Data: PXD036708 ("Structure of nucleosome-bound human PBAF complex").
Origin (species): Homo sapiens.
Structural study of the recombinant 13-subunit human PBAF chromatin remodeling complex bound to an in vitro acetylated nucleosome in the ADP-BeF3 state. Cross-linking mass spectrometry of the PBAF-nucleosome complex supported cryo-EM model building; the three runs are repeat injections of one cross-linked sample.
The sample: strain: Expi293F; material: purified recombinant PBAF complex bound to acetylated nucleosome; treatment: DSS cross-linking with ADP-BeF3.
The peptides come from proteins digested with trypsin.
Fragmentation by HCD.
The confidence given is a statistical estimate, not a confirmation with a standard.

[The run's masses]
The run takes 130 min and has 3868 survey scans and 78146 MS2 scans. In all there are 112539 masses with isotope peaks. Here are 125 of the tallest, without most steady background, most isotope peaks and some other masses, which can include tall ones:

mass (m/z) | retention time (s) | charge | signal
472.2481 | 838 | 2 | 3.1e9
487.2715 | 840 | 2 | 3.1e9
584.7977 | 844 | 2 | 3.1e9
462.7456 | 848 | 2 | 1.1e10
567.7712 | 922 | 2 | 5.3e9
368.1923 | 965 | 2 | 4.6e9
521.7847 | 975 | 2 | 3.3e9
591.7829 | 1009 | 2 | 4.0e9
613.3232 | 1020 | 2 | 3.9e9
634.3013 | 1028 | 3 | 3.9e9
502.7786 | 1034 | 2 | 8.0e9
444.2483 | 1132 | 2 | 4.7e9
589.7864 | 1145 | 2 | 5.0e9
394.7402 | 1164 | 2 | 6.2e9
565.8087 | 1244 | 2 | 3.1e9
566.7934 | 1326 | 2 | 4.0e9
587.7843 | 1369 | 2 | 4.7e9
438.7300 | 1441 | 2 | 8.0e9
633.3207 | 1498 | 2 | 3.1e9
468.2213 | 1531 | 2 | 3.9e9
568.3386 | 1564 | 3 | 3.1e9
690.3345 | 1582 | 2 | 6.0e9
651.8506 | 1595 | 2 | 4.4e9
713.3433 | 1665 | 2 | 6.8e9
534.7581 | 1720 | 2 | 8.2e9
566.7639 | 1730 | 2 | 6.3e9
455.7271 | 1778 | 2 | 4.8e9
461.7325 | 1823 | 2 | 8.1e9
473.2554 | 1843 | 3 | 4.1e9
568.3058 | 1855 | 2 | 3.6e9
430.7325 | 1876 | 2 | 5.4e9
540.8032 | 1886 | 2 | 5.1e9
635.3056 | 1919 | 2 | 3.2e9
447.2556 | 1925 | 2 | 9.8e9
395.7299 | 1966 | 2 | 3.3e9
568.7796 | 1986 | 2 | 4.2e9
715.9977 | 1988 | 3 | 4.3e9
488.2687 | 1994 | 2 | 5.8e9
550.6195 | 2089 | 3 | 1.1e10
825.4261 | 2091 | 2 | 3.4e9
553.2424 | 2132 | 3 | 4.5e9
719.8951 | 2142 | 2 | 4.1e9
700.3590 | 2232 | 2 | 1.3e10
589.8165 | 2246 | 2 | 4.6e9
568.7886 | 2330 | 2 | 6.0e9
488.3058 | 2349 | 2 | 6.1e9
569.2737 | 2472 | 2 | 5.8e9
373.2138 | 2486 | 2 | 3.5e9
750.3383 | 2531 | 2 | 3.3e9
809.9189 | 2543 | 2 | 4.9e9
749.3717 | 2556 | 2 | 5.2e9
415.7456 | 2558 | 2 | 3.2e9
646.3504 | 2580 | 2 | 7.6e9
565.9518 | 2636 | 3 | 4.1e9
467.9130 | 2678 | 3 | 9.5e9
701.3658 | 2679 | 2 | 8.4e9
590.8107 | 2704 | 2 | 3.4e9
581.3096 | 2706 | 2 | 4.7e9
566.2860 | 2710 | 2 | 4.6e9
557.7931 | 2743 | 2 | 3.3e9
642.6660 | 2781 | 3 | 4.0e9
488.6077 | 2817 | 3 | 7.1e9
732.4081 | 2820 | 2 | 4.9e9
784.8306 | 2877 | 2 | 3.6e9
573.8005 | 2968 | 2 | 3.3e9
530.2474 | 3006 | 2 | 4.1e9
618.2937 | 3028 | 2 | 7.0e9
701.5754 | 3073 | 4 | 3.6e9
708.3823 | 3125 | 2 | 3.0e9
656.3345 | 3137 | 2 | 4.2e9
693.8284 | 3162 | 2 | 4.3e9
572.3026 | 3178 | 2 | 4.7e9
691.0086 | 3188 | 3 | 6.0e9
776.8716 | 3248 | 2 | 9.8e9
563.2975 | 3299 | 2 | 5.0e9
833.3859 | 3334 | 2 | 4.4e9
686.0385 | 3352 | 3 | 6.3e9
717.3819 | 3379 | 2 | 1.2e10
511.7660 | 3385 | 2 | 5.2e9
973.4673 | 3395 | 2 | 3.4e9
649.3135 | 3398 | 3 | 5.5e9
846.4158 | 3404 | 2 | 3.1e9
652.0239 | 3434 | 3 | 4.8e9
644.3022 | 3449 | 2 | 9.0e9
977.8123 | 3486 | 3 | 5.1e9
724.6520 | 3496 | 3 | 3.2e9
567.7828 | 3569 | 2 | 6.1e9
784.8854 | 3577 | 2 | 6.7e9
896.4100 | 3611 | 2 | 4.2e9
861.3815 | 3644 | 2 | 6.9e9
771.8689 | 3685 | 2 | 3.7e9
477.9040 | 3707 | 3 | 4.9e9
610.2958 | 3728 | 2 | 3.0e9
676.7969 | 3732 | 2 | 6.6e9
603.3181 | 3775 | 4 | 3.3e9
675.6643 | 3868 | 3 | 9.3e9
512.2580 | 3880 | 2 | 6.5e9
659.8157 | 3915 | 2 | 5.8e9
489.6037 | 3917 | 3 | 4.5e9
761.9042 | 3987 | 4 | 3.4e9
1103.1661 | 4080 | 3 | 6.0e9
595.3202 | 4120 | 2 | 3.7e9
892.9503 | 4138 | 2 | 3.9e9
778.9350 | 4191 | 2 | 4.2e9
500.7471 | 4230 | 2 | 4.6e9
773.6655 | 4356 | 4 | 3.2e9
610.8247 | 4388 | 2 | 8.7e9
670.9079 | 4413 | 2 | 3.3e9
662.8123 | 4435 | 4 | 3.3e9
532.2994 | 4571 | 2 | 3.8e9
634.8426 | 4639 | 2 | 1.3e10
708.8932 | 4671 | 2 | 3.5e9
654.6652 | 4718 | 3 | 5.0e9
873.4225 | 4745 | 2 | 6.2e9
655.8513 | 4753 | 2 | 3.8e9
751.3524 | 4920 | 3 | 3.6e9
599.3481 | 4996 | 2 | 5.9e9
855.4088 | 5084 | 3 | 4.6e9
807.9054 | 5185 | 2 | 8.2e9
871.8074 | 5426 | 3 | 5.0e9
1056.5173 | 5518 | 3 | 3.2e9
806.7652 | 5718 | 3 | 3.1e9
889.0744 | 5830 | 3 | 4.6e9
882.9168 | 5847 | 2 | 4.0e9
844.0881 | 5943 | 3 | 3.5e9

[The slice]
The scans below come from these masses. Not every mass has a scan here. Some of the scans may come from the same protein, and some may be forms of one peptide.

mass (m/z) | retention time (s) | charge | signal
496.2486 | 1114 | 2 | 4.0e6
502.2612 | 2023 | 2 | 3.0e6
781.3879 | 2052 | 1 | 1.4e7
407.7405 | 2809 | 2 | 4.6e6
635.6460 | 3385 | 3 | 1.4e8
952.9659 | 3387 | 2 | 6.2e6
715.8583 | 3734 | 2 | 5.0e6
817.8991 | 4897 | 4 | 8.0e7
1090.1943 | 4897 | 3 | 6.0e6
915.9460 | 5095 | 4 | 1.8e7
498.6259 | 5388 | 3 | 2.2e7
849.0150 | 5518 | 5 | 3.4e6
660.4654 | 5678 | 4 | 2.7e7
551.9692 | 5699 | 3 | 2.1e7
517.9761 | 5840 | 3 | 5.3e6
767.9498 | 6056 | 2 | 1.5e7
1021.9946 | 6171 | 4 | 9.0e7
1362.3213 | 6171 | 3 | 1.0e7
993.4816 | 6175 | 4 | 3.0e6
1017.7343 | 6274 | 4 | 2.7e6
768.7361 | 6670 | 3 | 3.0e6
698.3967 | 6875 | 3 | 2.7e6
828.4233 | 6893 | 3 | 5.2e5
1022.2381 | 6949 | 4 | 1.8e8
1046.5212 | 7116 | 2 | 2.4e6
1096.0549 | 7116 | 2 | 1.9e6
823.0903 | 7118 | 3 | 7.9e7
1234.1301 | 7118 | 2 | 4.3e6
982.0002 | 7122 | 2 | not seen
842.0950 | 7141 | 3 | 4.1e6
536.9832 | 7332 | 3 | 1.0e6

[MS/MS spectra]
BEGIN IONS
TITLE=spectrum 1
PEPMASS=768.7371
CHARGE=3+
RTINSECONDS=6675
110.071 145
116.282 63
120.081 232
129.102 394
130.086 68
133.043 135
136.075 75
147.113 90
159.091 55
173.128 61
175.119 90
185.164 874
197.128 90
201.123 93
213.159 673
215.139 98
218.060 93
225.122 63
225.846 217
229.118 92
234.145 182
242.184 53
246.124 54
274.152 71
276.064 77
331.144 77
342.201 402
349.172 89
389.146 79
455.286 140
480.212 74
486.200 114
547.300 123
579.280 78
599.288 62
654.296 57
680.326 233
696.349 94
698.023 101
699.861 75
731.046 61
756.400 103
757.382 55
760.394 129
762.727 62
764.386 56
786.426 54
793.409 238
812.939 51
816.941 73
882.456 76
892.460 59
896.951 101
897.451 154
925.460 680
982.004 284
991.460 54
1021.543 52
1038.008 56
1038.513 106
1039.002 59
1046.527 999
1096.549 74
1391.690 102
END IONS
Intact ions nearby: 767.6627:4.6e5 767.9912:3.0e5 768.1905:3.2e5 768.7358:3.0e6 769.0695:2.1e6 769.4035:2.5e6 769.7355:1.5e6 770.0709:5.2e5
Hits:
1. LVELGC(cam)IKPLC(cam)DLLTVMDSK (firm)
Identified fragments: y1 147.11; y2 234.15; y3 349.17; y4 480.21; y5 579.28; y6 680.33; y7 793.41; y12 1391.69; y12^2+ 696.35; y13^2+ 760.39; y14^2+ 816.94; y15^2+ 896.95; y16^2+ 925.46; y17^2+ 982.00; y18^2+ 1046.53; y18^3+ 698.02; y19^3+ 731.05; b2 213.16; b3 342.20; b4 455.29; b12^2+ 699.86; b13^2+ 756.40; b14^2+ 812.94; y1-H2O 129.10; y1-NH3 130.09; y18-NH3^2+ 1038.01; a2 185.16; precursor-H2O^3+ 762.73; TV-CO internal 173.13; LT-H2O internal 197.13; TV internal 201.12; LT internal 215.14; GC(cam) internal 218.06; VE internal 229.12; IK internal 242.18; C(cam)D internal 276.06; LGC(cam) internal 331.14; LC(cam)D internal 389.15; PLC(cam)D internal 486.20; PLC(cam)DL internal 599.29; imm C(cam) 133.04; y15^2+ isotope 897.45; y18-NH3^2+ isotope 1038.51

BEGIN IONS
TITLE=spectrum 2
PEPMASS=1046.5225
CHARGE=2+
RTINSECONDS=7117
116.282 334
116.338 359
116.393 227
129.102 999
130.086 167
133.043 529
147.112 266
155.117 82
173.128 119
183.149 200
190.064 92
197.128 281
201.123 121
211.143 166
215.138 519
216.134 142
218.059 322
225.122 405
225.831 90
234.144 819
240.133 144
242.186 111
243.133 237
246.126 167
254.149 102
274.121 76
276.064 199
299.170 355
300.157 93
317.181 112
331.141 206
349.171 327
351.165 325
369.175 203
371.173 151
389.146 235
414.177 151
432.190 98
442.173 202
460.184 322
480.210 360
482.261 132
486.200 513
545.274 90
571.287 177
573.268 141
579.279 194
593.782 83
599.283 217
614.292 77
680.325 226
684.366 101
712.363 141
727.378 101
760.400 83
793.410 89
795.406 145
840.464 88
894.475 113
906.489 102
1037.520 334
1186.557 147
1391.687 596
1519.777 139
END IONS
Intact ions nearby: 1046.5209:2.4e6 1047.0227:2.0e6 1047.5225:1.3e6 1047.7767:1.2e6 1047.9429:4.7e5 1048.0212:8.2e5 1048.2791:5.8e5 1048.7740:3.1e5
Against scan 1, the neutral mass is about 212.16 Da lighter. The peaks in common include that scan's y2, y3, y4, y5, y6, y7, y12 and y13^2+. Moved by the same mass, divided by the ion's charge: that scan's b4 to 243.13 (b2 here), b12^2+ to 593.78 (b10^2+ here).
Hits:
1. ELGC(cam)IKPLC(cam)DLLTVMDSK (firm)
Identified fragments: y1 147.11; y2 234.14; y3 349.17; y4 480.21; y5 579.28; y6 680.33; y7 793.41; y8 906.49; y12 1391.69; y13 1519.78; y13^2+ 760.40; b2 243.13; b3 300.16; b4 460.18; b5 573.27; b10 1186.56; b10^2+ 593.78; y1-H2O 129.10; y1-NH3 130.09; y2-H2O 216.13; b2-H2O 225.12; b4-H2O 442.17; b8-NH3 894.48; a2 215.14; a4 432.19; a5 545.27; precursor-H2O^2+ 1037.52; TV-CO internal 173.13; PL-CO internal 183.15; GC(cam)-CO internal 190.06; TV internal 201.12; PL internal 211.14; GC(cam) internal 218.06; IK internal 242.19; C(cam)I-CO internal 246.13; C(cam)I internal 274.12; C(cam)D internal 276.06; LGC(cam) internal 331.14; PLC(cam) internal 371.17; LC(cam)D internal 389.15; PLC(cam)D internal 486.20; PLC(cam)DL internal 599.28; PLC(cam)DLL internal 712.36; imm C(cam) 133.04

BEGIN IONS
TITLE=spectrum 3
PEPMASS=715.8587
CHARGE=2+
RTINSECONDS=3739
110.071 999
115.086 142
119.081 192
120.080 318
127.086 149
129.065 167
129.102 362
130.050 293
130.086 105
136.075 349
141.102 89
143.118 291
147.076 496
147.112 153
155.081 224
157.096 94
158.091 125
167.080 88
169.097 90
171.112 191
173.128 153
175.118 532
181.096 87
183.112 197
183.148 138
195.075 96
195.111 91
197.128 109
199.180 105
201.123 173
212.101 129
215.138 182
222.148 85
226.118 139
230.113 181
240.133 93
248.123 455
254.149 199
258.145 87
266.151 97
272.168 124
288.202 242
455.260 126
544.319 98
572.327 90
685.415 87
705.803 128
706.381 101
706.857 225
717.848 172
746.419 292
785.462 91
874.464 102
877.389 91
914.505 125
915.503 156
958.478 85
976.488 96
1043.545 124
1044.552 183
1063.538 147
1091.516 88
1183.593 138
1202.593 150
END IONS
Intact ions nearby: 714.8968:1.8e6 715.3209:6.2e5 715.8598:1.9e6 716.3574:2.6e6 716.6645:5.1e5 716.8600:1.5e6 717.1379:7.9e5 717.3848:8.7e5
Hits:
1. AVGNIVTGDDIQTQ (fair)
Identified fragments: y1 147.08; y2 248.12; y8 877.39; b2 171.11; b5 455.26; b12 1183.59; y1-H2O 129.07; y1-NH3 130.05; y2-H2O 230.11; a2 143.12; precursor-H2O^2+ 706.86; VTG-H2O internal 240.13; VTG internal 258.15

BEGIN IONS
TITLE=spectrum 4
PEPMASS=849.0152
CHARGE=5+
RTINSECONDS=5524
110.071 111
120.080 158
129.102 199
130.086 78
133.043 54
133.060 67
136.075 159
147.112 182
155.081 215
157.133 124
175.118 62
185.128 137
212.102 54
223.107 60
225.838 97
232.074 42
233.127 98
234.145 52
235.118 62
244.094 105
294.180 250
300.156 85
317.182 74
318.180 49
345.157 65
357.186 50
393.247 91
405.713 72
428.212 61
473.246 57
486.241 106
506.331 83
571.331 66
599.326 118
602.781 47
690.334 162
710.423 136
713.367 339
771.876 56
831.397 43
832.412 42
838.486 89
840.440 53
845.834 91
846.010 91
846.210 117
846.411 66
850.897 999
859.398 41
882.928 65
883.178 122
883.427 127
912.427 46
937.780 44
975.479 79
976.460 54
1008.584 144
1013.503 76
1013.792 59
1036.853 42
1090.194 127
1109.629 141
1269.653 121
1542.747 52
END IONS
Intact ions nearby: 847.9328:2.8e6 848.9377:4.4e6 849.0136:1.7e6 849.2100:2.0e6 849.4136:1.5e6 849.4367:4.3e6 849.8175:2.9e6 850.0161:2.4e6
Hits:
1. RNGTGINPYC(cam)ALIEEAYGLDKIEFLQSHENQEIYQK (good)
Identified fragments: y1 147.11; y13^2+ 832.41; y23^3+ 937.78; y24^3+ 975.48; y26^3+ 1036.85; y27^3+ 1090.19; b5 486.24; b6 599.33; b7 713.37; b7^2+ 357.19; b8^2+ 405.71; b11^2+ 602.78; y1-H2O 129.10; y1-NH3 130.09; b14-NH3 1542.75; b14-NH3^2+ 771.88; a6 571.33; C(cam)AL internal 345.16; imm H 110.07; imm F 120.08; imm C(cam) 133.04; imm Y 136.08

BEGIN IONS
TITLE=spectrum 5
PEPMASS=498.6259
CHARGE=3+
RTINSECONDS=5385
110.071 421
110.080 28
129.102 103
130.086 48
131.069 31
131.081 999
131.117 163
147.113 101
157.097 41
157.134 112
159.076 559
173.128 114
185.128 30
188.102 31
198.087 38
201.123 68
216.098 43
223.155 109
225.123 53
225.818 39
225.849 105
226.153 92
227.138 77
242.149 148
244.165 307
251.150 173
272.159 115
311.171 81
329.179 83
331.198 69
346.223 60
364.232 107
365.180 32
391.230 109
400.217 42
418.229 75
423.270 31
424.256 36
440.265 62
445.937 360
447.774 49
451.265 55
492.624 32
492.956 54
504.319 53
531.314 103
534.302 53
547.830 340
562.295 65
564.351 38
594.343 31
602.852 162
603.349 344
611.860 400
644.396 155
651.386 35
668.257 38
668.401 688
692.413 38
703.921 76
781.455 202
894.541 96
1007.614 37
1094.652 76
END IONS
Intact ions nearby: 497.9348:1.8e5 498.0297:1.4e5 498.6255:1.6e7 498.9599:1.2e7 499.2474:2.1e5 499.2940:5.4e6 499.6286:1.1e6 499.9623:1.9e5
Hits:
1. SALQSLLHLLSSPK (firm)
Identified fragments: y1 147.11; y2 244.17; y3 331.20; y4 418.23; y5 531.31; y6 644.40; y7 781.46; y7^2+ 391.23; y8 894.54; y8^2+ 447.77; y9 1007.61; y9^2+ 504.32; y10 1094.65; y10^2+ 547.83; y11^2+ 611.86; y12^2+ 668.40; y12^3+ 445.94; y13^2+ 703.92; b2 159.08; b3 272.16; b4 400.22; y1-H2O 129.10; y1-NH3 130.09; y2-H2O 226.15; y2-NH3 227.14; y3-H2O^2+ 157.10; y11-H2O^2+ 602.85; y11-NH3^2+ 603.35; a2 131.08; precursor-H2O^3+ 492.62; precursor-NH3^3+ 492.96; AL-CO internal 157.13; SL-CO internal 173.13; AL internal 185.13; QS-CO internal 188.10; QS-H2O internal 198.09; SL internal 201.12; QS internal 216.10; LH-CO internal 223.16; LQ internal 242.15; LH internal 251.15; LQS-H2O internal 311.17; LQS internal 329.18; LLH internal 364.23; SLLH internal 451.27; imm H 110.07

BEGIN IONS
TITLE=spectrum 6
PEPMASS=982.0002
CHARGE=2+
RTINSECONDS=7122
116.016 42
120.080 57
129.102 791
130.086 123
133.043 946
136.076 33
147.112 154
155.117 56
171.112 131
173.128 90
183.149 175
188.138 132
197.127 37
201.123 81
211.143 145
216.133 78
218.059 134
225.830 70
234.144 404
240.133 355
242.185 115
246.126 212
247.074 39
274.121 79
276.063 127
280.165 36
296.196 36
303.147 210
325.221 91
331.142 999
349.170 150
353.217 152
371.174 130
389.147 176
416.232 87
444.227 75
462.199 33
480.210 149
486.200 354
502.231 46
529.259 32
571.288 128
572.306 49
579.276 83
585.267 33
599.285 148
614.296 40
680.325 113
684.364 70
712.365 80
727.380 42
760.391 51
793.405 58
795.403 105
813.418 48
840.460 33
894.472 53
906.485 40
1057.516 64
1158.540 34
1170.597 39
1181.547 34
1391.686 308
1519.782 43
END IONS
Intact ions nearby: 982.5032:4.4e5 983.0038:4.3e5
Relative to scan 2, this peptide measures about 129.04 Da lighter. Shared peaks include scan 2's y4, y5, y6, y7, y8, y12, y13 and y13^2+. Shifted by that mass, divided by the ion's charge: scan 2's b3 to 171.11 (b2 here), b4 to 331.14 (b3 here), b5 to 444.23 (b4 here), b10 to 1057.52 (b9 here), b10^2+ to 529.26 (b9^2+ here).
Hits:
1. LGC(cam)IKPLC(cam)DLLTVMDSK (firm)
Identified fragments: y1 147.11; y2 234.14; y3 349.17; y4 480.21; y5 579.28; y6 680.33; y7 793.41; y8 906.49; y10 1181.55; y12 1391.69; y13 1519.78; y13^2+ 760.39; b2 171.11; b3 331.14; b4 444.23; b9 1057.52; b9^2+ 529.26; b10 1170.60; y1-H2O 129.10; y1-NH3 130.09; y2-H2O 216.13; y4-H2O 462.20; a3 303.15; a4 416.23; PLC(cam) internal 371.17; LC(cam)D internal 389.15; PLC(cam)D internal 486.20; LC(cam)DL internal 502.23; PLC(cam)DL internal 599.29; PLC(cam)DLL internal 712.37; imm C(cam) 133.04

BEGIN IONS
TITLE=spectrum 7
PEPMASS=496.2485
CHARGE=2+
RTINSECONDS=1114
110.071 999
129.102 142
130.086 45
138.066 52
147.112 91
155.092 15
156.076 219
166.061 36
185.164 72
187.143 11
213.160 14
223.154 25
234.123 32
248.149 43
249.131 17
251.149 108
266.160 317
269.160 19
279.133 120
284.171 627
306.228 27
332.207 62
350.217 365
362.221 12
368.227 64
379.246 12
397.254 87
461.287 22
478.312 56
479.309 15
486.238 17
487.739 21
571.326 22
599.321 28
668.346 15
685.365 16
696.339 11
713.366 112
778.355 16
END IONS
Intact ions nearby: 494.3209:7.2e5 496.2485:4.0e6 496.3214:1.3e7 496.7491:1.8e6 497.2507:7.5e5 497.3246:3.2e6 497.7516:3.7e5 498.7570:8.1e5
Compared with scan 4, this peptide measures about 3249.56 Da lighter. The peaks in common include that scan's b5, b6 and b7.
Hits:
1. RNGTGINPY (tentative)
Identified fragments: y2 279.13; b5 486.24; b6 599.32; b7 713.37; b7-NH3 696.34; precursor-NH3^2+ 487.74

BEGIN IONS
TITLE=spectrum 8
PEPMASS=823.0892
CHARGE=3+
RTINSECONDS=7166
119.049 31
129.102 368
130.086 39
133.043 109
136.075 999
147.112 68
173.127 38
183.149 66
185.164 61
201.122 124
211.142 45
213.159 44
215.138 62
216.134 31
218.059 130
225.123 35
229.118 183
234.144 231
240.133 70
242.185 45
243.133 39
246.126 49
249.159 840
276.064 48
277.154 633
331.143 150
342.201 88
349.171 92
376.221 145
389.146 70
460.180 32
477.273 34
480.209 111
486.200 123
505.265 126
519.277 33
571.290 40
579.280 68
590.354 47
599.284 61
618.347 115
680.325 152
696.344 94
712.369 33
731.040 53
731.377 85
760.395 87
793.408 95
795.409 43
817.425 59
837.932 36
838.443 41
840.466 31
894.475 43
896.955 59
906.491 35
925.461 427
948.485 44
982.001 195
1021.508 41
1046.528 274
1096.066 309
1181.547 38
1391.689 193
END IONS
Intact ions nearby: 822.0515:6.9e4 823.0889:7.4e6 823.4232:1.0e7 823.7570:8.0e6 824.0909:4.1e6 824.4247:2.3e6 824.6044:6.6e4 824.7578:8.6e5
Against scan 1, this peptide measures about 163.06 Da heavier. The peaks in common include that scan's y12, y12^2+, y13^2+, y15^2+, y16^2+, y17^2+, y18^2+ and y19^3+. Shifted by that mass, divided by the ion's charge: that scan's b2 to 376.22 (b3 here), b3 to 505.27 (b4 here), b4 to 618.35 (b5 here), b13^2+ to 837.93 (b14^2+ here), b14^2+ to 894.48 (b15^2+ here).
Hits:
1. YLVELGC(cam)IKPLC(cam)DLLTVMDSK (firm)
Identified fragments: y1 147.11; y2 234.14; y3 349.17; y4 480.21; y5 579.28; y6 680.33; y7 793.41; y8 906.49; y9 1021.51; y10 1181.55; y12 1391.69; y12^2+ 696.34; y13^2+ 760.40; y15^2+ 896.96; y16^2+ 925.46; y17^2+ 982.00; y18^2+ 1046.53; y19^2+ 1096.07; y19^3+ 731.04; b2 277.15; b3 376.22; b4 505.27; b5 618.35; b8 948.49; b14^2+ 837.93; b15^2+ 894.48; y1-H2O 129.10; y1-NH3 130.09; y2-H2O 216.13; a2 249.16; a4 477.27; a5 590.35; precursor-NH3^3+ 817.43; TV-CO internal 173.13; PL-CO internal 183.15; LV-CO internal 185.16; TV internal 201.12; PL internal 211.14; LV internal 213.16; LT internal 215.14; GC(cam) internal 218.06; EL-H2O internal 225.12; VE internal 229.12; IK internal 242.19; EL internal 243.13; C(cam)D internal 276.06; LGC(cam) internal 331.14; LVE internal 342.20; LC(cam)D internal 389.15; PLC(cam)D internal 486.20; PLC(cam)DL internal 599.28; PLC(cam)DLL internal 712.37; imm C(cam) 133.04; imm Y 136.08; y19^3+ isotope 731.38

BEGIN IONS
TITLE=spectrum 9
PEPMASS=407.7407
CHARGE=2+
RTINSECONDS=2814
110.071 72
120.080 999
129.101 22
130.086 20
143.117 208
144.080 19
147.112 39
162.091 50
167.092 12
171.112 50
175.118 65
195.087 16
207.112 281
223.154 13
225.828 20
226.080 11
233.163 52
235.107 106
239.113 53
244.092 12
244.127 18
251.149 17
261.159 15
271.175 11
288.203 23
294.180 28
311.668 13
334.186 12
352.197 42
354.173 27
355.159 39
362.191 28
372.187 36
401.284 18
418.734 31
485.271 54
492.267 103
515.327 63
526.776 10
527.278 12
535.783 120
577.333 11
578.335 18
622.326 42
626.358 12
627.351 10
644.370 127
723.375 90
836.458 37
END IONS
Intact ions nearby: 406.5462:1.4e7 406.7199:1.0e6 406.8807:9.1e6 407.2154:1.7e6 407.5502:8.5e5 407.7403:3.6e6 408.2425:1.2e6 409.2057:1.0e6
Hits:
1. GLENILR (good)
Identified fragments: y1 175.12; y2 288.20; y3 401.28; y4 515.33; y5 644.37; b2 171.11; b5 527.28; y2-NH3 271.18; y5-H2O 626.36; a2 143.12

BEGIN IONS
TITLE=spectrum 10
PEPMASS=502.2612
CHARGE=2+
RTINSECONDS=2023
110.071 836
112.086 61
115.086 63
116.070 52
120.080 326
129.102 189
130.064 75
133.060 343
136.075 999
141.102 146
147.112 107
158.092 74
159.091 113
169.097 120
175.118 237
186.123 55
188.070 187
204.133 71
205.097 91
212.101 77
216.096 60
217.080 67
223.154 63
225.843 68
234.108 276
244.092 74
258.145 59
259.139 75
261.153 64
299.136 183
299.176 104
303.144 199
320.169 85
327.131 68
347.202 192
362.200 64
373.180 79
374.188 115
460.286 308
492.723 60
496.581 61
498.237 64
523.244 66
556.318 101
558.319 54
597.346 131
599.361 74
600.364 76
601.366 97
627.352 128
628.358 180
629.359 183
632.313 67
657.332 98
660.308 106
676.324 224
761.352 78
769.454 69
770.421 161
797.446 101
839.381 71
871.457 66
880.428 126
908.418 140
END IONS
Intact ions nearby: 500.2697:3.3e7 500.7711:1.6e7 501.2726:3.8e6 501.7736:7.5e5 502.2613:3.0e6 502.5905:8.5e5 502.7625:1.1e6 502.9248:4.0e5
Hits:
1. KEAAWAITN (tentative)
Identified fragments: y1 133.06; y2 234.11; b2 258.15; b6 657.33; b7 770.42; b8 871.46; y2-H2O 216.10; y2-NH3 217.08; b6-H2O^2+ 320.17; imm W 159.09

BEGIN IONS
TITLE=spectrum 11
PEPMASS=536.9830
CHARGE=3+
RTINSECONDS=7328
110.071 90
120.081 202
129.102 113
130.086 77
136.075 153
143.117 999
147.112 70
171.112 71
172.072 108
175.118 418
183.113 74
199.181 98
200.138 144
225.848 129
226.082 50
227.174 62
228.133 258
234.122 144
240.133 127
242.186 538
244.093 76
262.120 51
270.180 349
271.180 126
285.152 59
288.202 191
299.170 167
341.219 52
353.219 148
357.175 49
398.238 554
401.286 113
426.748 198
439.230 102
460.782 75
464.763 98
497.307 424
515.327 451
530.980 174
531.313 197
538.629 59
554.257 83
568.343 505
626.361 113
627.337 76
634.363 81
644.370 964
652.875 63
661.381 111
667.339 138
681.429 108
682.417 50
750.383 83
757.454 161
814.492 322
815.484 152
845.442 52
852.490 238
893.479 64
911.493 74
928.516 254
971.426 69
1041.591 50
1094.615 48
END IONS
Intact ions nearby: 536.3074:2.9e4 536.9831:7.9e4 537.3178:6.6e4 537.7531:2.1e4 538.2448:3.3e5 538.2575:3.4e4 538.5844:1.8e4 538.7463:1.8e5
Compared with scan 9, the neutral mass is about 794.46 Da heavier. Recurring here: scan 9's y1, y2, y3, y4 and y5.
Hits:
1. (cam)-IVQVALNGLENILR (good)
Identified fragments: y1 175.12; y2 288.20; y3 401.29; y4 515.33; y5 644.37; y6 757.45; y8 928.52; y8^2+ 464.76; b1 171.11; b2 270.18; b3 398.24; b4 497.31; b5 568.34; b6 681.43; b8 852.49; b10 1094.62; y5-H2O 626.36; y5-NH3 627.34; y8-NH3 911.49; y12-H2O^2+ 661.38; a1 143.12; a2 242.19; precursor-H2O^3+ 530.98; precursor-NH3^3+ 531.31; NG internal 172.07; IL-CO internal 199.18; VQ-CO internal 200.14; EN-H2O internal 226.08; IL internal 227.17; VQ internal 228.13; EN internal 244.09; LNG internal 285.15; QVA internal 299.17; NIL internal 341.22; LEN internal 357.18

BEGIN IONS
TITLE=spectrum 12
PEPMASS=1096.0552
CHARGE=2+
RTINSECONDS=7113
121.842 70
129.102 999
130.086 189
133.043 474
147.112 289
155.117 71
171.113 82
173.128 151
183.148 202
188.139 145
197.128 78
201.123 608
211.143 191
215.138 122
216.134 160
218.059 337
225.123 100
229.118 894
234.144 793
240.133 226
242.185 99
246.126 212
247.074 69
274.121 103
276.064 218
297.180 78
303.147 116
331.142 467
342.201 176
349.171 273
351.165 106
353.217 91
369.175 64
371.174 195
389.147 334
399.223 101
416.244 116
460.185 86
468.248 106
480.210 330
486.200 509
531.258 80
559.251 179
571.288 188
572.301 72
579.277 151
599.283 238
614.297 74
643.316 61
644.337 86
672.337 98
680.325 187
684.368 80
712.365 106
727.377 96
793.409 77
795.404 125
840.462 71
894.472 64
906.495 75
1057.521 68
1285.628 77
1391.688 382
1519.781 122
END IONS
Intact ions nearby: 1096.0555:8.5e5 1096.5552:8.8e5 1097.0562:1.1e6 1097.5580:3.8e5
Relative to scan 2, this peptide measures about 99.07 Da heavier. The two peak together, so the shorter may have broken off the longer in the ion source. Recurring here: that scan's y3, y4, y5, y6, y7, y8, y12 and y13. Moved by the same mass: scan 2's b2 to 342.20 (b3 here), b3 to 399.22 (b4 here), b4 to 559.25 (b5 here), b5 to 672.34 (b6 here), b10 to 1285.63 (b11 here).
Hits:
1. VELGC(cam)IKPLC(cam)DLLTVMDSK (firm)
Identified fragments: y1 147.11; y2 234.14; y3 349.17; y4 480.21; y5 579.28; y6 680.33; y7 793.41; y8 906.50; y12 1391.69; y13 1519.78; b2 229.12; b3 342.20; b4 399.22; b5 559.25; b6 672.34; b11 1285.63; b11^2+ 643.32; y1-H2O 129.10; y1-NH3 130.09; y2-H2O 216.13; a2 201.12; a5 531.26; LG internal 171.11; PL-CO internal 183.15; LT-H2O internal 197.13; PL internal 211.14; LT internal 215.14; GC(cam) internal 218.06; IK internal 242.19; C(cam)I-CO internal 246.13; MD internal 247.07; C(cam)I internal 274.12; C(cam)D internal 276.06; LGC(cam) internal 331.14; PLC(cam) internal 371.17; LC(cam)D internal 389.15; ELGC(cam) internal 460.19; PLC(cam)D internal 486.20; PLC(cam)DL internal 599.28; PLC(cam)DLL internal 712.37; imm C(cam) 133.04

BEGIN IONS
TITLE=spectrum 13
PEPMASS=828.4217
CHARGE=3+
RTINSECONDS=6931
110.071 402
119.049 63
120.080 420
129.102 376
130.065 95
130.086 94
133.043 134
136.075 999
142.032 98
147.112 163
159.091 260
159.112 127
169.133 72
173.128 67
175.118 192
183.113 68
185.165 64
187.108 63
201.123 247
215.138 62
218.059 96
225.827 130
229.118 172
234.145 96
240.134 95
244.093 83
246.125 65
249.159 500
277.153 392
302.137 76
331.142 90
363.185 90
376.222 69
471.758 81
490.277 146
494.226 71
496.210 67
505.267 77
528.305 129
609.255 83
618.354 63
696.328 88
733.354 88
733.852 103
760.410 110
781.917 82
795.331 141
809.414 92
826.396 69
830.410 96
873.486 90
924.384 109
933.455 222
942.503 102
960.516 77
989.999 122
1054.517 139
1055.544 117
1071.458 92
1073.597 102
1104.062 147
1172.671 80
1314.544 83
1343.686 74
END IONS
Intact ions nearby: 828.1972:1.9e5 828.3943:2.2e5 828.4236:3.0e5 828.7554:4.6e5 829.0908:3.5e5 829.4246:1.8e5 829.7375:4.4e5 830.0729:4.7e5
Relative to scan 8, this peptide measures about 16.00 Da heavier. Recurring here: scan 8's b2, b3, b4, b5, y1 and y2. Shifted by that mass, divided by the ion's charge: scan 8's y4 to 496.21, y6 to 696.33, y7 to 809.41, y16^2+ to 933.46, y17^2+ to 990.00.
Hits:
1. YLVELGC(cam)IKPLC(cam)DLLTVM(ox)DSK (good)
Identified fragments: y1 147.11; y2 234.15; y4 496.21; y6 696.33; y7 809.41; y16^2+ 933.46; y17^2+ 990.00; y18^2+ 1054.52; y19^2+ 1104.06; b2 277.15; b3 376.22; b4 505.27; b5 618.35; y1-H2O 129.10; y1-NH3 130.09; y12-CH4SO 1343.69; a2 249.16; LGC(cam) internal 331.14; imm C(cam) 133.04; imm Y 136.08

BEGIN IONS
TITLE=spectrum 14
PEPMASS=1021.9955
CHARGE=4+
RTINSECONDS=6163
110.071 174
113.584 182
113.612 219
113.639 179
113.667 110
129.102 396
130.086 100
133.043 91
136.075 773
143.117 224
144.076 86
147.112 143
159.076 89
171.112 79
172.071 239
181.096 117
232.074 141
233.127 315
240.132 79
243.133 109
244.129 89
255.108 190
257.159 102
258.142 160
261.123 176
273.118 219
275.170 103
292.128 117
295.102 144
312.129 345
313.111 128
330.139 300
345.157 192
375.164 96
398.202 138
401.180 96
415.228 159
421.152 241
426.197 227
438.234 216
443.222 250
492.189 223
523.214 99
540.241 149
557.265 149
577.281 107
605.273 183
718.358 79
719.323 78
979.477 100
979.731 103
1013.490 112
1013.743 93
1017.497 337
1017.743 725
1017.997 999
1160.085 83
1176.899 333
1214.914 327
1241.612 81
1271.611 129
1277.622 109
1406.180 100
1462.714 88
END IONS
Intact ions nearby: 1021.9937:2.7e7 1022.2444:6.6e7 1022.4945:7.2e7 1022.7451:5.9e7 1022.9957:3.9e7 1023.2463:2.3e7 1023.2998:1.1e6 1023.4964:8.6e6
Hits:
1. NGTGINPYC(cam)ALIEEAYGLDKIEFLQSHENQEIYQK (good)
Identified fragments: y1 147.11; y2 275.17; y3 438.23; y19^2+ 1160.09; y20^2+ 1241.61; y23^2+ 1406.18; y24^2+ 1462.71; y29^3+ 1176.90; y30^3+ 1214.91; y32^3+ 1271.61; b2 172.07; b3 273.12; b4 330.14; b5 443.22; b6 557.27; y1-H2O 129.10; y1-NH3 130.09; y2-H2O 257.16; y2-NH3 258.14; b3-H2O 255.11; b4-H2O 312.13; b4-NH3 313.11; b5-NH3 426.20; b6-NH3 540.24; a2 144.08; a5 415.23; precursor-H2O^4+ 1017.50; precursor-NH3^4+ 1017.74; GI-CO internal 143.12; GT internal 159.08; GI internal 171.11; C(cam)A internal 232.07; PY-CO internal 233.13; IE internal 243.13; DK internal 244.13; PY internal 261.12; YQ internal 292.13; C(cam)AL internal 345.16; NPY internal 375.16; PYC(cam) internal 421.15; PYC(cam)A internal 492.19; PYC(cam)AL internal 605.27; PYC(cam)ALI internal 718.36; imm H 110.07; imm C(cam) 133.04; imm Y 136.08; precursor-NH3^4+ isotope 1018.00

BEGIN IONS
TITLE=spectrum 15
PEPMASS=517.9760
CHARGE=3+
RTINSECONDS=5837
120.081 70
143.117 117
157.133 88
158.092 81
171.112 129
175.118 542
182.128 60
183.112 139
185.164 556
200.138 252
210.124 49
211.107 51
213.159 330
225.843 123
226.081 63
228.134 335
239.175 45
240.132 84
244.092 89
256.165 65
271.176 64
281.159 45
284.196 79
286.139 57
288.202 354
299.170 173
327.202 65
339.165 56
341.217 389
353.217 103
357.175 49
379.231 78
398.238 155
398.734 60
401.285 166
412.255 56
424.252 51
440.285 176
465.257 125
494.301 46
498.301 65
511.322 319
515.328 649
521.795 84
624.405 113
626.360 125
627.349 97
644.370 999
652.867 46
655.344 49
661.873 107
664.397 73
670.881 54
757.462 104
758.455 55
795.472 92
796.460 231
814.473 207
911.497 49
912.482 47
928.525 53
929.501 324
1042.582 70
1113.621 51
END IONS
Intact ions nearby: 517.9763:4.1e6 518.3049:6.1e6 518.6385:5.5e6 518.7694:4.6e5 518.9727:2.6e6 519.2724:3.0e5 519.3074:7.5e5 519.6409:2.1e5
Relative to scan 11, this peptide measures about 57.02 Da lighter. Recurring here: that scan's y1, y2, y3, y4, y5, y6 and y8. Moved by the same mass: scan 11's b2 to 213.16, b3 to 341.22, b4 to 440.29, b5 to 511.32, b6 to 624.41.
Hits:
1. IVQVALNGLENILR (firm)
Identified fragments: y1 175.12; y2 288.20; y3 401.29; y4 515.33; y5 644.37; y6 757.46; y6^2+ 379.23; y7 814.47; y8 928.53; b2 213.16; b3 341.22; b4 440.29; b5 511.32; b6 624.41; b8 795.47; y1-NH3 158.09; y2-NH3 271.18; y4-NH3 498.30; y5-H2O 626.36; y5-NH3 627.35; y7-H2O 796.46; y7-H2O^2+ 398.73; y8-NH3 911.50; y12-NH3^2+ 661.87; b5-NH3 494.30; a2 185.16; VA-CO internal 143.12; VA internal 171.11; VQ-CO internal 200.14; EN-H2O internal 226.08; VQ internal 228.13; EN internal 244.09; VAL internal 284.20; QVA internal 299.17; VQV internal 327.20; LEN-H2O internal 339.17; LEN internal 357.18; VQVA internal 398.24; QVAL internal 412.26

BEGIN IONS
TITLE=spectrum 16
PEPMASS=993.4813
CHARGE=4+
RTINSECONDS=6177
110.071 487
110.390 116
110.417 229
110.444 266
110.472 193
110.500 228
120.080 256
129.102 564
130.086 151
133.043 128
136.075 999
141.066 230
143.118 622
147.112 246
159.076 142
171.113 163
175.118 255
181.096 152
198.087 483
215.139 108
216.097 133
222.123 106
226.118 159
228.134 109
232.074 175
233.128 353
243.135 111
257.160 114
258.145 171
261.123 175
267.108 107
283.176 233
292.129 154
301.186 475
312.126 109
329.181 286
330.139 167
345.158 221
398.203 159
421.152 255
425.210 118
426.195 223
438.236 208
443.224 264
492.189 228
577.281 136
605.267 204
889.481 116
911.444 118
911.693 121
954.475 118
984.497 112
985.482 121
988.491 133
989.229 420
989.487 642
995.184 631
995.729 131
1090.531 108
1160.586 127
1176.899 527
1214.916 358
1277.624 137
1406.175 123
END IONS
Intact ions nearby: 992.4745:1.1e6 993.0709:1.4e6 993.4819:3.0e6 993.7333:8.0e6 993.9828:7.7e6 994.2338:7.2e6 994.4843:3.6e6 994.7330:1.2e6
Relative to scan 14, this peptide measures about 114.06 Da lighter. Shared peaks include scan 14's y1, y3, y23^2+, y29^3+ and y30^3+.
Hits:
1. GTGINPYC(cam)ALIEEAYGLDKIEFLQSHENQEIYQK (tentative)
Identified fragments: y1 147.11; y3 438.24; y23^2+ 1406.18; y29^3+ 1176.90; y30^3+ 1214.92; b2 159.08; b3 216.10; b4 329.18; b5 443.22; y1-H2O 129.10; y1-NH3 130.09; y2-H2O 257.16; y2-NH3 258.15; b2-H2O 141.07; b3-H2O 198.09; b5-H2O 425.21; b5-NH3 426.20; a4 301.19; precursor-NH3^4+ 989.23; AYG internal 292.13; C(cam)AL internal 345.16; PYC(cam) internal 421.15; PYC(cam)A internal 492.19; imm H 110.07; imm F 120.08; imm C(cam) 133.04; imm Y 136.08; precursor-NH3^4+ isotope 989.49

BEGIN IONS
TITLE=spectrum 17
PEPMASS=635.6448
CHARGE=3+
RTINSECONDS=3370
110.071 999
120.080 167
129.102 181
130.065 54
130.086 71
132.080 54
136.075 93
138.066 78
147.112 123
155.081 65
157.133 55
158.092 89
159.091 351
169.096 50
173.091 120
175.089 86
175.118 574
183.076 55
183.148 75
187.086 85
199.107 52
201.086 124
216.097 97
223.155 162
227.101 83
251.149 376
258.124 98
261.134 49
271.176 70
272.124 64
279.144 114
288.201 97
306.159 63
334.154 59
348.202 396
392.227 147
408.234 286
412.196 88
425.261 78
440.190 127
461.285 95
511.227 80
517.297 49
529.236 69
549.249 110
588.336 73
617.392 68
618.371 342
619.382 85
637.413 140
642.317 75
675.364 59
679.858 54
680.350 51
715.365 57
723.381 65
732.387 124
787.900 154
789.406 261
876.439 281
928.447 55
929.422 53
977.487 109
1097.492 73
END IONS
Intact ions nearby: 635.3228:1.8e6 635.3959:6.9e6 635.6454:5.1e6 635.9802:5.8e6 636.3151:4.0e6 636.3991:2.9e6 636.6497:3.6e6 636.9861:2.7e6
Hits:
1. EAAWAITNATSGGSAEQIK (firm)
Identified fragments: y1 147.11; y4 517.30; y5 588.34; y6 675.36; y7 732.39; y8 789.41; y9 876.44; y10 977.49; b2 201.09; b3 272.12; b5 529.24; b6 642.32; b9 928.45; y1-H2O 129.10; y1-NH3 130.09; y7-NH3 715.37; b2-H2O 183.08; b4-H2O 440.19; b5-H2O 511.23; a2 173.09; GSA internal 216.10; imm W 159.09

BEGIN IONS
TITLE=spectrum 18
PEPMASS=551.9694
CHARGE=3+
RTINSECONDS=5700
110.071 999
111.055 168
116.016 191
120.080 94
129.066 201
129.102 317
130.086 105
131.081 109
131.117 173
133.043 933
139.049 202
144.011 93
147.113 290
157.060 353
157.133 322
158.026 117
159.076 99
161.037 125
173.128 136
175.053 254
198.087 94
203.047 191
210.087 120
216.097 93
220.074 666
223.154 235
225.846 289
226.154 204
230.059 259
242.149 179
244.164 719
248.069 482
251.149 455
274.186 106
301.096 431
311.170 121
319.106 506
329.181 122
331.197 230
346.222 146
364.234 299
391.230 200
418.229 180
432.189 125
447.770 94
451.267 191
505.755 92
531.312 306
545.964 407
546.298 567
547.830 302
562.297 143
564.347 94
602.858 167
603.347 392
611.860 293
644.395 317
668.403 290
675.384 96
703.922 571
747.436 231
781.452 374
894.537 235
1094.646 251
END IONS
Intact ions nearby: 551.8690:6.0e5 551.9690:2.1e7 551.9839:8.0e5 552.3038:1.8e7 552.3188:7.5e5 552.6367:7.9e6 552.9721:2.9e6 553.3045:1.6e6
Relative to scan 5, this peptide measures about 160.03 Da heavier. Recurring here: that scan's y7^2+, y8, y8^2+, y10, y10^2+, y11^2+, y12^2+ and y13^2+. Moved by the same mass: scan 5's b2 to 319.11 (b3 here), b3 to 432.19 (b4 here).
Hits:
1. C(cam)SALQSLLHLLSSPK (firm)
Identified fragments: y1 147.11; y2 244.16; y3 331.20; y4 418.23; y5 531.31; y6 644.40; y7 781.45; y7^2+ 391.23; y8 894.54; y8^2+ 447.77; y10 1094.65; y10^2+ 547.83; y11^2+ 611.86; y12^2+ 668.40; y13^2+ 703.92; y14^2+ 747.44; b2 248.07; b3 319.11; b4 432.19; b9^2+ 505.76; b10^2+ 562.30; y1-H2O 129.10; y1-NH3 130.09; y2-H2O 226.15; y11-H2O^2+ 602.86; y11-NH3^2+ 603.35; b2-H2O 230.06; b3-H2O 301.10; a1 133.04; a2 220.07; precursor-H2O^3+ 545.96; precursor-NH3^3+ 546.30; SA-CO internal 131.08; SA internal 159.08; QS-H2O internal 198.09; QS internal 216.10; LH-CO internal 223.15; LQ internal 242.15; LH internal 251.15; LQS-H2O internal 311.17; LQS internal 329.18; LLH internal 364.23; SLLH internal 451.27; imm H 110.07

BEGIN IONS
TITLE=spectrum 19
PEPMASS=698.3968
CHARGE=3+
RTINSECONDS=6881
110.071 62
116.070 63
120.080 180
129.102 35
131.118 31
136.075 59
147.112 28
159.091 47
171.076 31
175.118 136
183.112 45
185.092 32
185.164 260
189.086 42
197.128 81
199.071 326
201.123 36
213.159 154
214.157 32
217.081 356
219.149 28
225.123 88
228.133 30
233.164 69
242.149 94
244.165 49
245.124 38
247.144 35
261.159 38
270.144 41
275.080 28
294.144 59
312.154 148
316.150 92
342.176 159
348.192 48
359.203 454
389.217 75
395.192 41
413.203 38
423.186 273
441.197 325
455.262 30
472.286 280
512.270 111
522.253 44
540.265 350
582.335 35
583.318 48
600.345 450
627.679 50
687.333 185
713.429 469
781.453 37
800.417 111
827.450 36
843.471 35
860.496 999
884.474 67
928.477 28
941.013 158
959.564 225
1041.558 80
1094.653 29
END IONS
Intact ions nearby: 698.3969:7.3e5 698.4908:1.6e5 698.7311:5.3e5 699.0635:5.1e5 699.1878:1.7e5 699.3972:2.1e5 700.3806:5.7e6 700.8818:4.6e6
Relative to scan 18, the neutral mass is about 439.28 Da heavier. The peaks in common include that scan's y1, y2, y7 and y10.
Hits:
1. VILNC(cam)SALQSLLHLLSSPK (fair)
Identified fragments: y1 147.11; y2 244.17; y7 781.45; y10 1094.65; y15^2+ 827.45; y16^2+ 884.47; y17^2+ 941.01; y17^3+ 627.68; b2 213.16; y1-H2O 129.10; a2 185.16; imm H 110.07

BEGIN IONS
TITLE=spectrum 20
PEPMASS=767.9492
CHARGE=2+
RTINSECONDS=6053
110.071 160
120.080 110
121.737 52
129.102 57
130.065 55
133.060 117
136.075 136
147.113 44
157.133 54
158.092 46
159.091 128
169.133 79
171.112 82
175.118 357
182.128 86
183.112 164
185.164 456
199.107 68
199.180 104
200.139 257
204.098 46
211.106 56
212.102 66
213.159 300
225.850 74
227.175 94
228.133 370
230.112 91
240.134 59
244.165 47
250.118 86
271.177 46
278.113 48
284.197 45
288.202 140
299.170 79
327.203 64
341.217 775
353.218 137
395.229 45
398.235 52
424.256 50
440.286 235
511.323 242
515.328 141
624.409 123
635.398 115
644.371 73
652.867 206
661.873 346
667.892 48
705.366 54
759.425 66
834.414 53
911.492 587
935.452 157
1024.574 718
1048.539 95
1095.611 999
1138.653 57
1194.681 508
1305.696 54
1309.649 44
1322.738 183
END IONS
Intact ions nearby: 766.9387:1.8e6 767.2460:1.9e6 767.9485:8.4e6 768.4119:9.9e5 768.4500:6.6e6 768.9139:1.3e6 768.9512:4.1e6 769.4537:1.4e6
Relative to scan 15, this peptide measures about 17.02 Da lighter. Recurring here: scan 15's b3, b4, b5, b6, y1, y2, y4 and y5. Moved by the same mass: scan 15's y8 to 911.49.
Hits:
1. IVQVALN(-nh3)GLENILR (fair)
Identified fragments: y1 175.12; y2 288.20; y4 515.33; y5 644.37; y8 911.49; y9 1024.57; y10 1095.61; y11 1194.68; y12 1322.74; y12^2+ 661.87; b2 213.16; b3 341.22; b4 440.29; b5 511.32; b6 624.41; y1-NH3 158.09; y2-NH3 271.18; y12-H2O^2+ 652.87; a2 185.16; VA internal 171.11; LN(-nh3)-CO internal 183.11; IL-CO internal 199.18; VQ-CO internal 200.14; LN(-nh3) internal 211.11; IL internal 227.18; VQ internal 228.13; VAL internal 284.20; QVA internal 299.17; VQV internal 327.20

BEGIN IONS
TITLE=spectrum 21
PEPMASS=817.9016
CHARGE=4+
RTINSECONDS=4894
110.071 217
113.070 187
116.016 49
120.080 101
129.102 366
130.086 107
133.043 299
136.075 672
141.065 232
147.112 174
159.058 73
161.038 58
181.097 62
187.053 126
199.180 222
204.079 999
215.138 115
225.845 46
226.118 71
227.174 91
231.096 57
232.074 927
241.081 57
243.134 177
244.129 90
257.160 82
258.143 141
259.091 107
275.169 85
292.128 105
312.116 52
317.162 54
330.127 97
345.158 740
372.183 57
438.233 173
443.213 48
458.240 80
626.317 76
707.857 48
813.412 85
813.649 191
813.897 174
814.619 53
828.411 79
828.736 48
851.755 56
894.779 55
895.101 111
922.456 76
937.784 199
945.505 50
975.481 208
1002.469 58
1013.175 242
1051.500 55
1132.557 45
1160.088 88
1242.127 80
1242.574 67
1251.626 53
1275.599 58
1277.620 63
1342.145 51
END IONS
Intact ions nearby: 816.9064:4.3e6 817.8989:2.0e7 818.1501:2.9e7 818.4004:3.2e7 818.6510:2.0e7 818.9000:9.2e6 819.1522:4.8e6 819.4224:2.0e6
Compared with scan 14, the neutral mass is about 816.38 Da lighter. The peaks in common include that scan's y1, y2, y3 and y19^2+.
Hits:
1. C(cam)ALIEEAYGLDKIEFLQSHENQEIYQK (good)
Identified fragments: y1 147.11; y2 275.17; y3 438.23; y7 922.46; y8 1051.50; y10 1275.60; y19^2+ 1160.09; y21^3+ 851.76; y22^3+ 894.78; y23^3+ 937.78; y24^3+ 975.48; y25^3+ 1013.18; b2 232.07; b3 345.16; b4 458.24; y1-H2O 129.10; y1-NH3 130.09; y2-H2O 257.16; y2-NH3 258.14; a1 133.04; a2 204.08; a3 317.16; precursor-NH3^4+ 813.65; LI-CO internal 199.18; IE-CO internal 215.14; LI internal 227.17; EE-CO internal 231.10; EE-H2O internal 241.08; IE internal 243.13; DK internal 244.13; EE internal 259.09; YQ internal 292.13; EEA-H2O internal 312.12; EEA internal 330.13; IEEA internal 443.21; imm H 110.07; imm F 120.08; imm Y 136.08; precursor-NH3^4+ isotope 813.90

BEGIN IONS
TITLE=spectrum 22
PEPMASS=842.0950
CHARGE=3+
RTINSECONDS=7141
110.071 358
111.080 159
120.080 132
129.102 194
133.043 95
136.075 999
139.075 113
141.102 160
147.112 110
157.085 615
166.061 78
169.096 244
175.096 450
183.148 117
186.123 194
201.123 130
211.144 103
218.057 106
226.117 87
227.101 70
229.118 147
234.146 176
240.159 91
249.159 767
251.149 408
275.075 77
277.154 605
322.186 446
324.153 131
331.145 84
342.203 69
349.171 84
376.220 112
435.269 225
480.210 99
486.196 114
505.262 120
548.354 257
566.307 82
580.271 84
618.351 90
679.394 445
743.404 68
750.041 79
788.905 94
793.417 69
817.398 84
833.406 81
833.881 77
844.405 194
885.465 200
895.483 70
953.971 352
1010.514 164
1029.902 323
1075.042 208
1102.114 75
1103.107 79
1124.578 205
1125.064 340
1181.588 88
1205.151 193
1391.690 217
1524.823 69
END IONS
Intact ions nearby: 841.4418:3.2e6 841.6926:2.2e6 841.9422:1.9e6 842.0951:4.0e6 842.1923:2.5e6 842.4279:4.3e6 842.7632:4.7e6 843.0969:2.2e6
Against scan 8, this peptide measures about 57.02 Da heavier. The peaks in common include scan 8's b4, b5, y1, y2, y3, y4, y7 and y12. Shifted by that mass, divided by the ion's charge: scan 8's y13^2+ to 788.91, y16^2+ to 953.97, y17^2+ to 1010.51, y18^2+ to 1075.04, y19^2+ to 1124.58.
Hits:
1. YLVELGC(cam)IK(cam)PLC(cam)DLLTVMDSK (good)
Identified fragments: y1 147.11; y2 234.15; y3 349.17; y4 480.21; y7 793.42; y12 1391.69; y13^2+ 788.91; y16^2+ 953.97; y17^2+ 1010.51; y18^2+ 1075.04; y19^2+ 1124.58; b2 277.15; b3 376.22; b4 505.26; b5 618.35; y1-H2O 129.10; b7-H2O 817.40; a2 249.16; LGC(cam) internal 331.15; LVE internal 342.20; imm C(cam) 133.04; imm Y 136.08

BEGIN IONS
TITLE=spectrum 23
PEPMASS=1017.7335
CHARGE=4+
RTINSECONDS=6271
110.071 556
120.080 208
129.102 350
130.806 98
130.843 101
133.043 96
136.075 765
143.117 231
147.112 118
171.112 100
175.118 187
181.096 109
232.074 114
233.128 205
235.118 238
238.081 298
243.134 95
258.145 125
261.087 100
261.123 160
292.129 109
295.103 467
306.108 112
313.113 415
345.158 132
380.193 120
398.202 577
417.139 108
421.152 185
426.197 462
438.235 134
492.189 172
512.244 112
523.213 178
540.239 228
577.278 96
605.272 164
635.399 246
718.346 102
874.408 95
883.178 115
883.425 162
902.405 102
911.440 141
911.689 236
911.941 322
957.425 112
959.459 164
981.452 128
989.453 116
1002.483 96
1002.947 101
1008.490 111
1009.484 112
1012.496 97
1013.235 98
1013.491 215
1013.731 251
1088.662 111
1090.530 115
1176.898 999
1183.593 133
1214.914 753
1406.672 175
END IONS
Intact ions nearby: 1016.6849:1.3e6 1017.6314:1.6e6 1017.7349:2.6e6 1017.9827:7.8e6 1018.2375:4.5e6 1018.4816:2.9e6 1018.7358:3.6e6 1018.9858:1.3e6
Hits:
1. N(-nh3)GTGINPYC(cam)ALIEEAYGLDKIEFLQSHENQEIYQK (tentative)
Identified fragments: y1 147.11; y3 438.24; y29^3+ 1176.90; y30^3+ 1214.91; b4 313.11; b5 426.20; b6 540.24; y1-H2O 129.10; y2-NH3 258.15; b3-H2O 238.08; b4-H2O 295.10; b6-NH3 523.21; a5 398.20; a6 512.24; precursor-H2O^4+ 1013.24; GI-CO internal 143.12; GI internal 171.11; C(cam)A internal 232.07; PY-CO internal 233.13; IE internal 243.13; PY internal 261.12; YQ internal 292.13; C(cam)AL internal 345.16; PYC(cam) internal 421.15; PYC(cam)A internal 492.19; PYC(cam)AL internal 605.27; imm H 110.07; imm F 120.08; imm C(cam) 133.04; imm Y 136.08; precursor-H2O^4+ isotope 1013.49

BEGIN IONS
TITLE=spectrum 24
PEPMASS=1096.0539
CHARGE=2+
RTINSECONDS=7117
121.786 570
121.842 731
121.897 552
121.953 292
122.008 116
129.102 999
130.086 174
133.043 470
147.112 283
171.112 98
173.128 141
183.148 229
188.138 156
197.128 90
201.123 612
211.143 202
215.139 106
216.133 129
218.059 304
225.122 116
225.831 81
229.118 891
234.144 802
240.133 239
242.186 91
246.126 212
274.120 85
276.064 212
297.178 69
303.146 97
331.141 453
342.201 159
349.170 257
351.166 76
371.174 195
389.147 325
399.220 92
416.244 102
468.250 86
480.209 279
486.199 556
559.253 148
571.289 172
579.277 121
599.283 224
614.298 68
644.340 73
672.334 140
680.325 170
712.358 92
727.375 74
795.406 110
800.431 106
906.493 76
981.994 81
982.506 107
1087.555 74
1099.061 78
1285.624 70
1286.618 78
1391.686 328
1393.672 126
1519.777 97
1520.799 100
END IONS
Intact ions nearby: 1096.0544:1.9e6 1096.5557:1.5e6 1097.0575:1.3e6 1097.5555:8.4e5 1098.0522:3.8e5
Same precursor as scan 12 and at about the same time. The peaks in common include scan 12's y2, y3, y4, y5, y6, y8, y12 and y13.
Hits:
1. VELGC(cam)IKPLC(cam)DLLTVMDSK (firm)
Identified fragments: y1 147.11; y2 234.14; y3 349.17; y4 480.21; y5 579.28; y6 680.33; y8 906.49; y12 1391.69; y13 1519.78; y17^2+ 981.99; b2 229.12; b3 342.20; b4 399.22; b5 559.25; b6 672.33; b7 800.43; b11 1285.62; y1-H2O 129.10; y1-NH3 130.09; y2-H2O 216.13; a2 201.12; a6 644.34; LGC(cam) internal 331.14; PLC(cam) internal 371.17; LC(cam)D internal 389.15; PLC(cam)D internal 486.20; PLC(cam)DL internal 599.28; imm C(cam) 133.04; b11 isotope 1286.62

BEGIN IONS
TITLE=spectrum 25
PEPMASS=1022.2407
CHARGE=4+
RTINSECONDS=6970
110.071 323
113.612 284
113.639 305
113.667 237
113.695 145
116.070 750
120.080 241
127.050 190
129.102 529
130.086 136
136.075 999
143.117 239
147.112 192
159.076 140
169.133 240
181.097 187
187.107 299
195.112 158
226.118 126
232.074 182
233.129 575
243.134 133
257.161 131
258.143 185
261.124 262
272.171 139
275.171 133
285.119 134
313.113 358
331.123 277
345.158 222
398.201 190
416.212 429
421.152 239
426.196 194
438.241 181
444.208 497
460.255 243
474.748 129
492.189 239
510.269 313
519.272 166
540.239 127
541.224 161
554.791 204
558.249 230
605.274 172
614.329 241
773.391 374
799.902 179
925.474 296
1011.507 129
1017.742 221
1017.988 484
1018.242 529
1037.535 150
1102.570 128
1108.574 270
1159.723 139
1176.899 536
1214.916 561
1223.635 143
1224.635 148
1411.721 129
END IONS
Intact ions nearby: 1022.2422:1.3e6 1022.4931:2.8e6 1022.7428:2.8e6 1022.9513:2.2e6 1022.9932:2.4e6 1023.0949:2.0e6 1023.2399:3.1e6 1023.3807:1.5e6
Relative to scan 14, this peptide measures about 0.98 Da heavier. Recurring here: that scan's y1, y2, y29^3+ and y30^3+. Shifted by that mass: that scan's b4 to 331.12, b5 to 444.21, b6 to 558.25.
Hits:
1. N(deam)GTGINPYC(cam)ALIEEAYGLDKIEFLQSHENQEIYQK (tentative)
Identified fragments: y1 147.11; y2 275.17; y29^3+ 1176.90; y30^3+ 1214.92; b4 331.12; b5 444.21; b6 558.25; y1-H2O 129.10; y1-NH3 130.09; y2-H2O 257.16; y2-NH3 258.14; b4-H2O 313.11; b5-H2O 426.20; b6-H2O 540.24; b6-NH3 541.22; a5 416.21; precursor-H2O^4+ 1017.74; precursor-NH3^4+ 1017.99; C(cam)AL internal 345.16; PYC(cam) internal 421.15; PYC(cam)A internal 492.19; PYC(cam)AL internal 605.27; imm H 110.07; imm F 120.08; imm Y 136.08; precursor-NH3^4+ isotope 1018.24

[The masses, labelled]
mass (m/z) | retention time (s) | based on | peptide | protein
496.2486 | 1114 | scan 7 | RNGTGINPY (uncertain) | KPNA1, if the peptide is right
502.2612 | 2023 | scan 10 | KEAAWAITN (uncertain) | KPNA1 (or a close relative), if the peptide is right
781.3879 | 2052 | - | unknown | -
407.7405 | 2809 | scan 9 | GLENILR | KPNA1 (or a close relative)
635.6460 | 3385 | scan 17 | EAAWAITNATSGGSAEQIK | KPNA1
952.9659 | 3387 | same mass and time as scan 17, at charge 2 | EAAWAITNATSGGSAEQIK | KPNA1
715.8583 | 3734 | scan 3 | AVGNIVTGDDIQTQ (uncertain) | KPNA1 (or a close relative), if the peptide is right
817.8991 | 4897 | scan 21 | C(cam)ALIEEAYGLDKIEFLQSHENQEIYQK | KPNA1 (or a close relative)
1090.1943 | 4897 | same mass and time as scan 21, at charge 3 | C(cam)ALIEEAYGLDKIEFLQSHENQEIYQK | KPNA1 (or a close relative)
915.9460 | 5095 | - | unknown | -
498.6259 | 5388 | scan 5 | SALQSLLHLLSSPK | KPNA1
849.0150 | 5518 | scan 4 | RNGTGINPYC(cam)ALIEEAYGLDKIEFLQSHENQEIYQK | KPNA1
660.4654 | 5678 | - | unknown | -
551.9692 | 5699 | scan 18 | C(cam)SALQSLLHLLSSPK | KPNA1
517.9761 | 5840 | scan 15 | IVQVALNGLENILR | KPNA1 (or a close relative)
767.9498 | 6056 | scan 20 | IVQVALN(-nh3)GLENILR (uncertain) | KPNA1 (or a close relative), if the peptide is right
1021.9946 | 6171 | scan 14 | NGTGINPYC(cam)ALIEEAYGLDKIEFLQSHENQEIYQK | KPNA1
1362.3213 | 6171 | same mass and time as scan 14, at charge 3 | NGTGINPYC(cam)ALIEEAYGLDKIEFLQSHENQEIYQK | KPNA1
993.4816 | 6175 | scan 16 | GTGINPYC(cam)ALIEEAYGLDKIEFLQSHENQEIYQK (uncertain) | KPNA1, if the peptide is right
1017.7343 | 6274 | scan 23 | N(-nh3)GTGINPYC(cam)ALIEEAYGLDKIEFLQSHENQEIYQK (only a guess) | KPNA1, if the peptide is right
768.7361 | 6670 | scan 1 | LVELGC(cam)IKPLC(cam)DLLTVMDSK | KPNA1
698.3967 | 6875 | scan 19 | VILNC(cam)SALQSLLHLLSSPK (uncertain) | KPNA1, if the peptide is right
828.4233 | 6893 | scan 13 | YLVELGC(cam)IKPLC(cam)DLLTVM(ox)DSK | KPNA1
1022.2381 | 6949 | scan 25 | N(deam)GTGINPYC(cam)ALIEEAYGLDKIEFLQSHENQEIYQK (uncertain) | KPNA1, if the peptide is right
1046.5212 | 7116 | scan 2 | ELGC(cam)IKPLC(cam)DLLTVMDSK | KPNA1
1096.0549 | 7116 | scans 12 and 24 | VELGC(cam)IKPLC(cam)DLLTVMDSK | KPNA1
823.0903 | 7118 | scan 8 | YLVELGC(cam)IKPLC(cam)DLLTVMDSK | KPNA1
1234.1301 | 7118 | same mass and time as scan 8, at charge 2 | YLVELGC(cam)IKPLC(cam)DLLTVMDSK | KPNA1
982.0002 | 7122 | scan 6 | LGC(cam)IKPLC(cam)DLLTVMDSK | KPNA1 (or a close relative)
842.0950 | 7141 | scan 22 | YLVELGC(cam)IK(cam)PLC(cam)DLLTVMDSK | KPNA1
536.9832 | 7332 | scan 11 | (cam)-IVQVALNGLENILR | KPNA1 (or a close relative)

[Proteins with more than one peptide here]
- Scans 1, 2, 4, 5, 6, 8, 9, 11, 12, 13, 14, 15, 17, 18, 21, 22 and 24: 13 peptides of Importin subunit alpha-5 (KPNA1, P52294). These scans cover residues 337-351, 399-452 and 460-495 of its 538 residues. 4 of the peptides could also come from a close relative. Scans 3, 7, 10, 16, 19, 20, 23 and 25 may belong here too.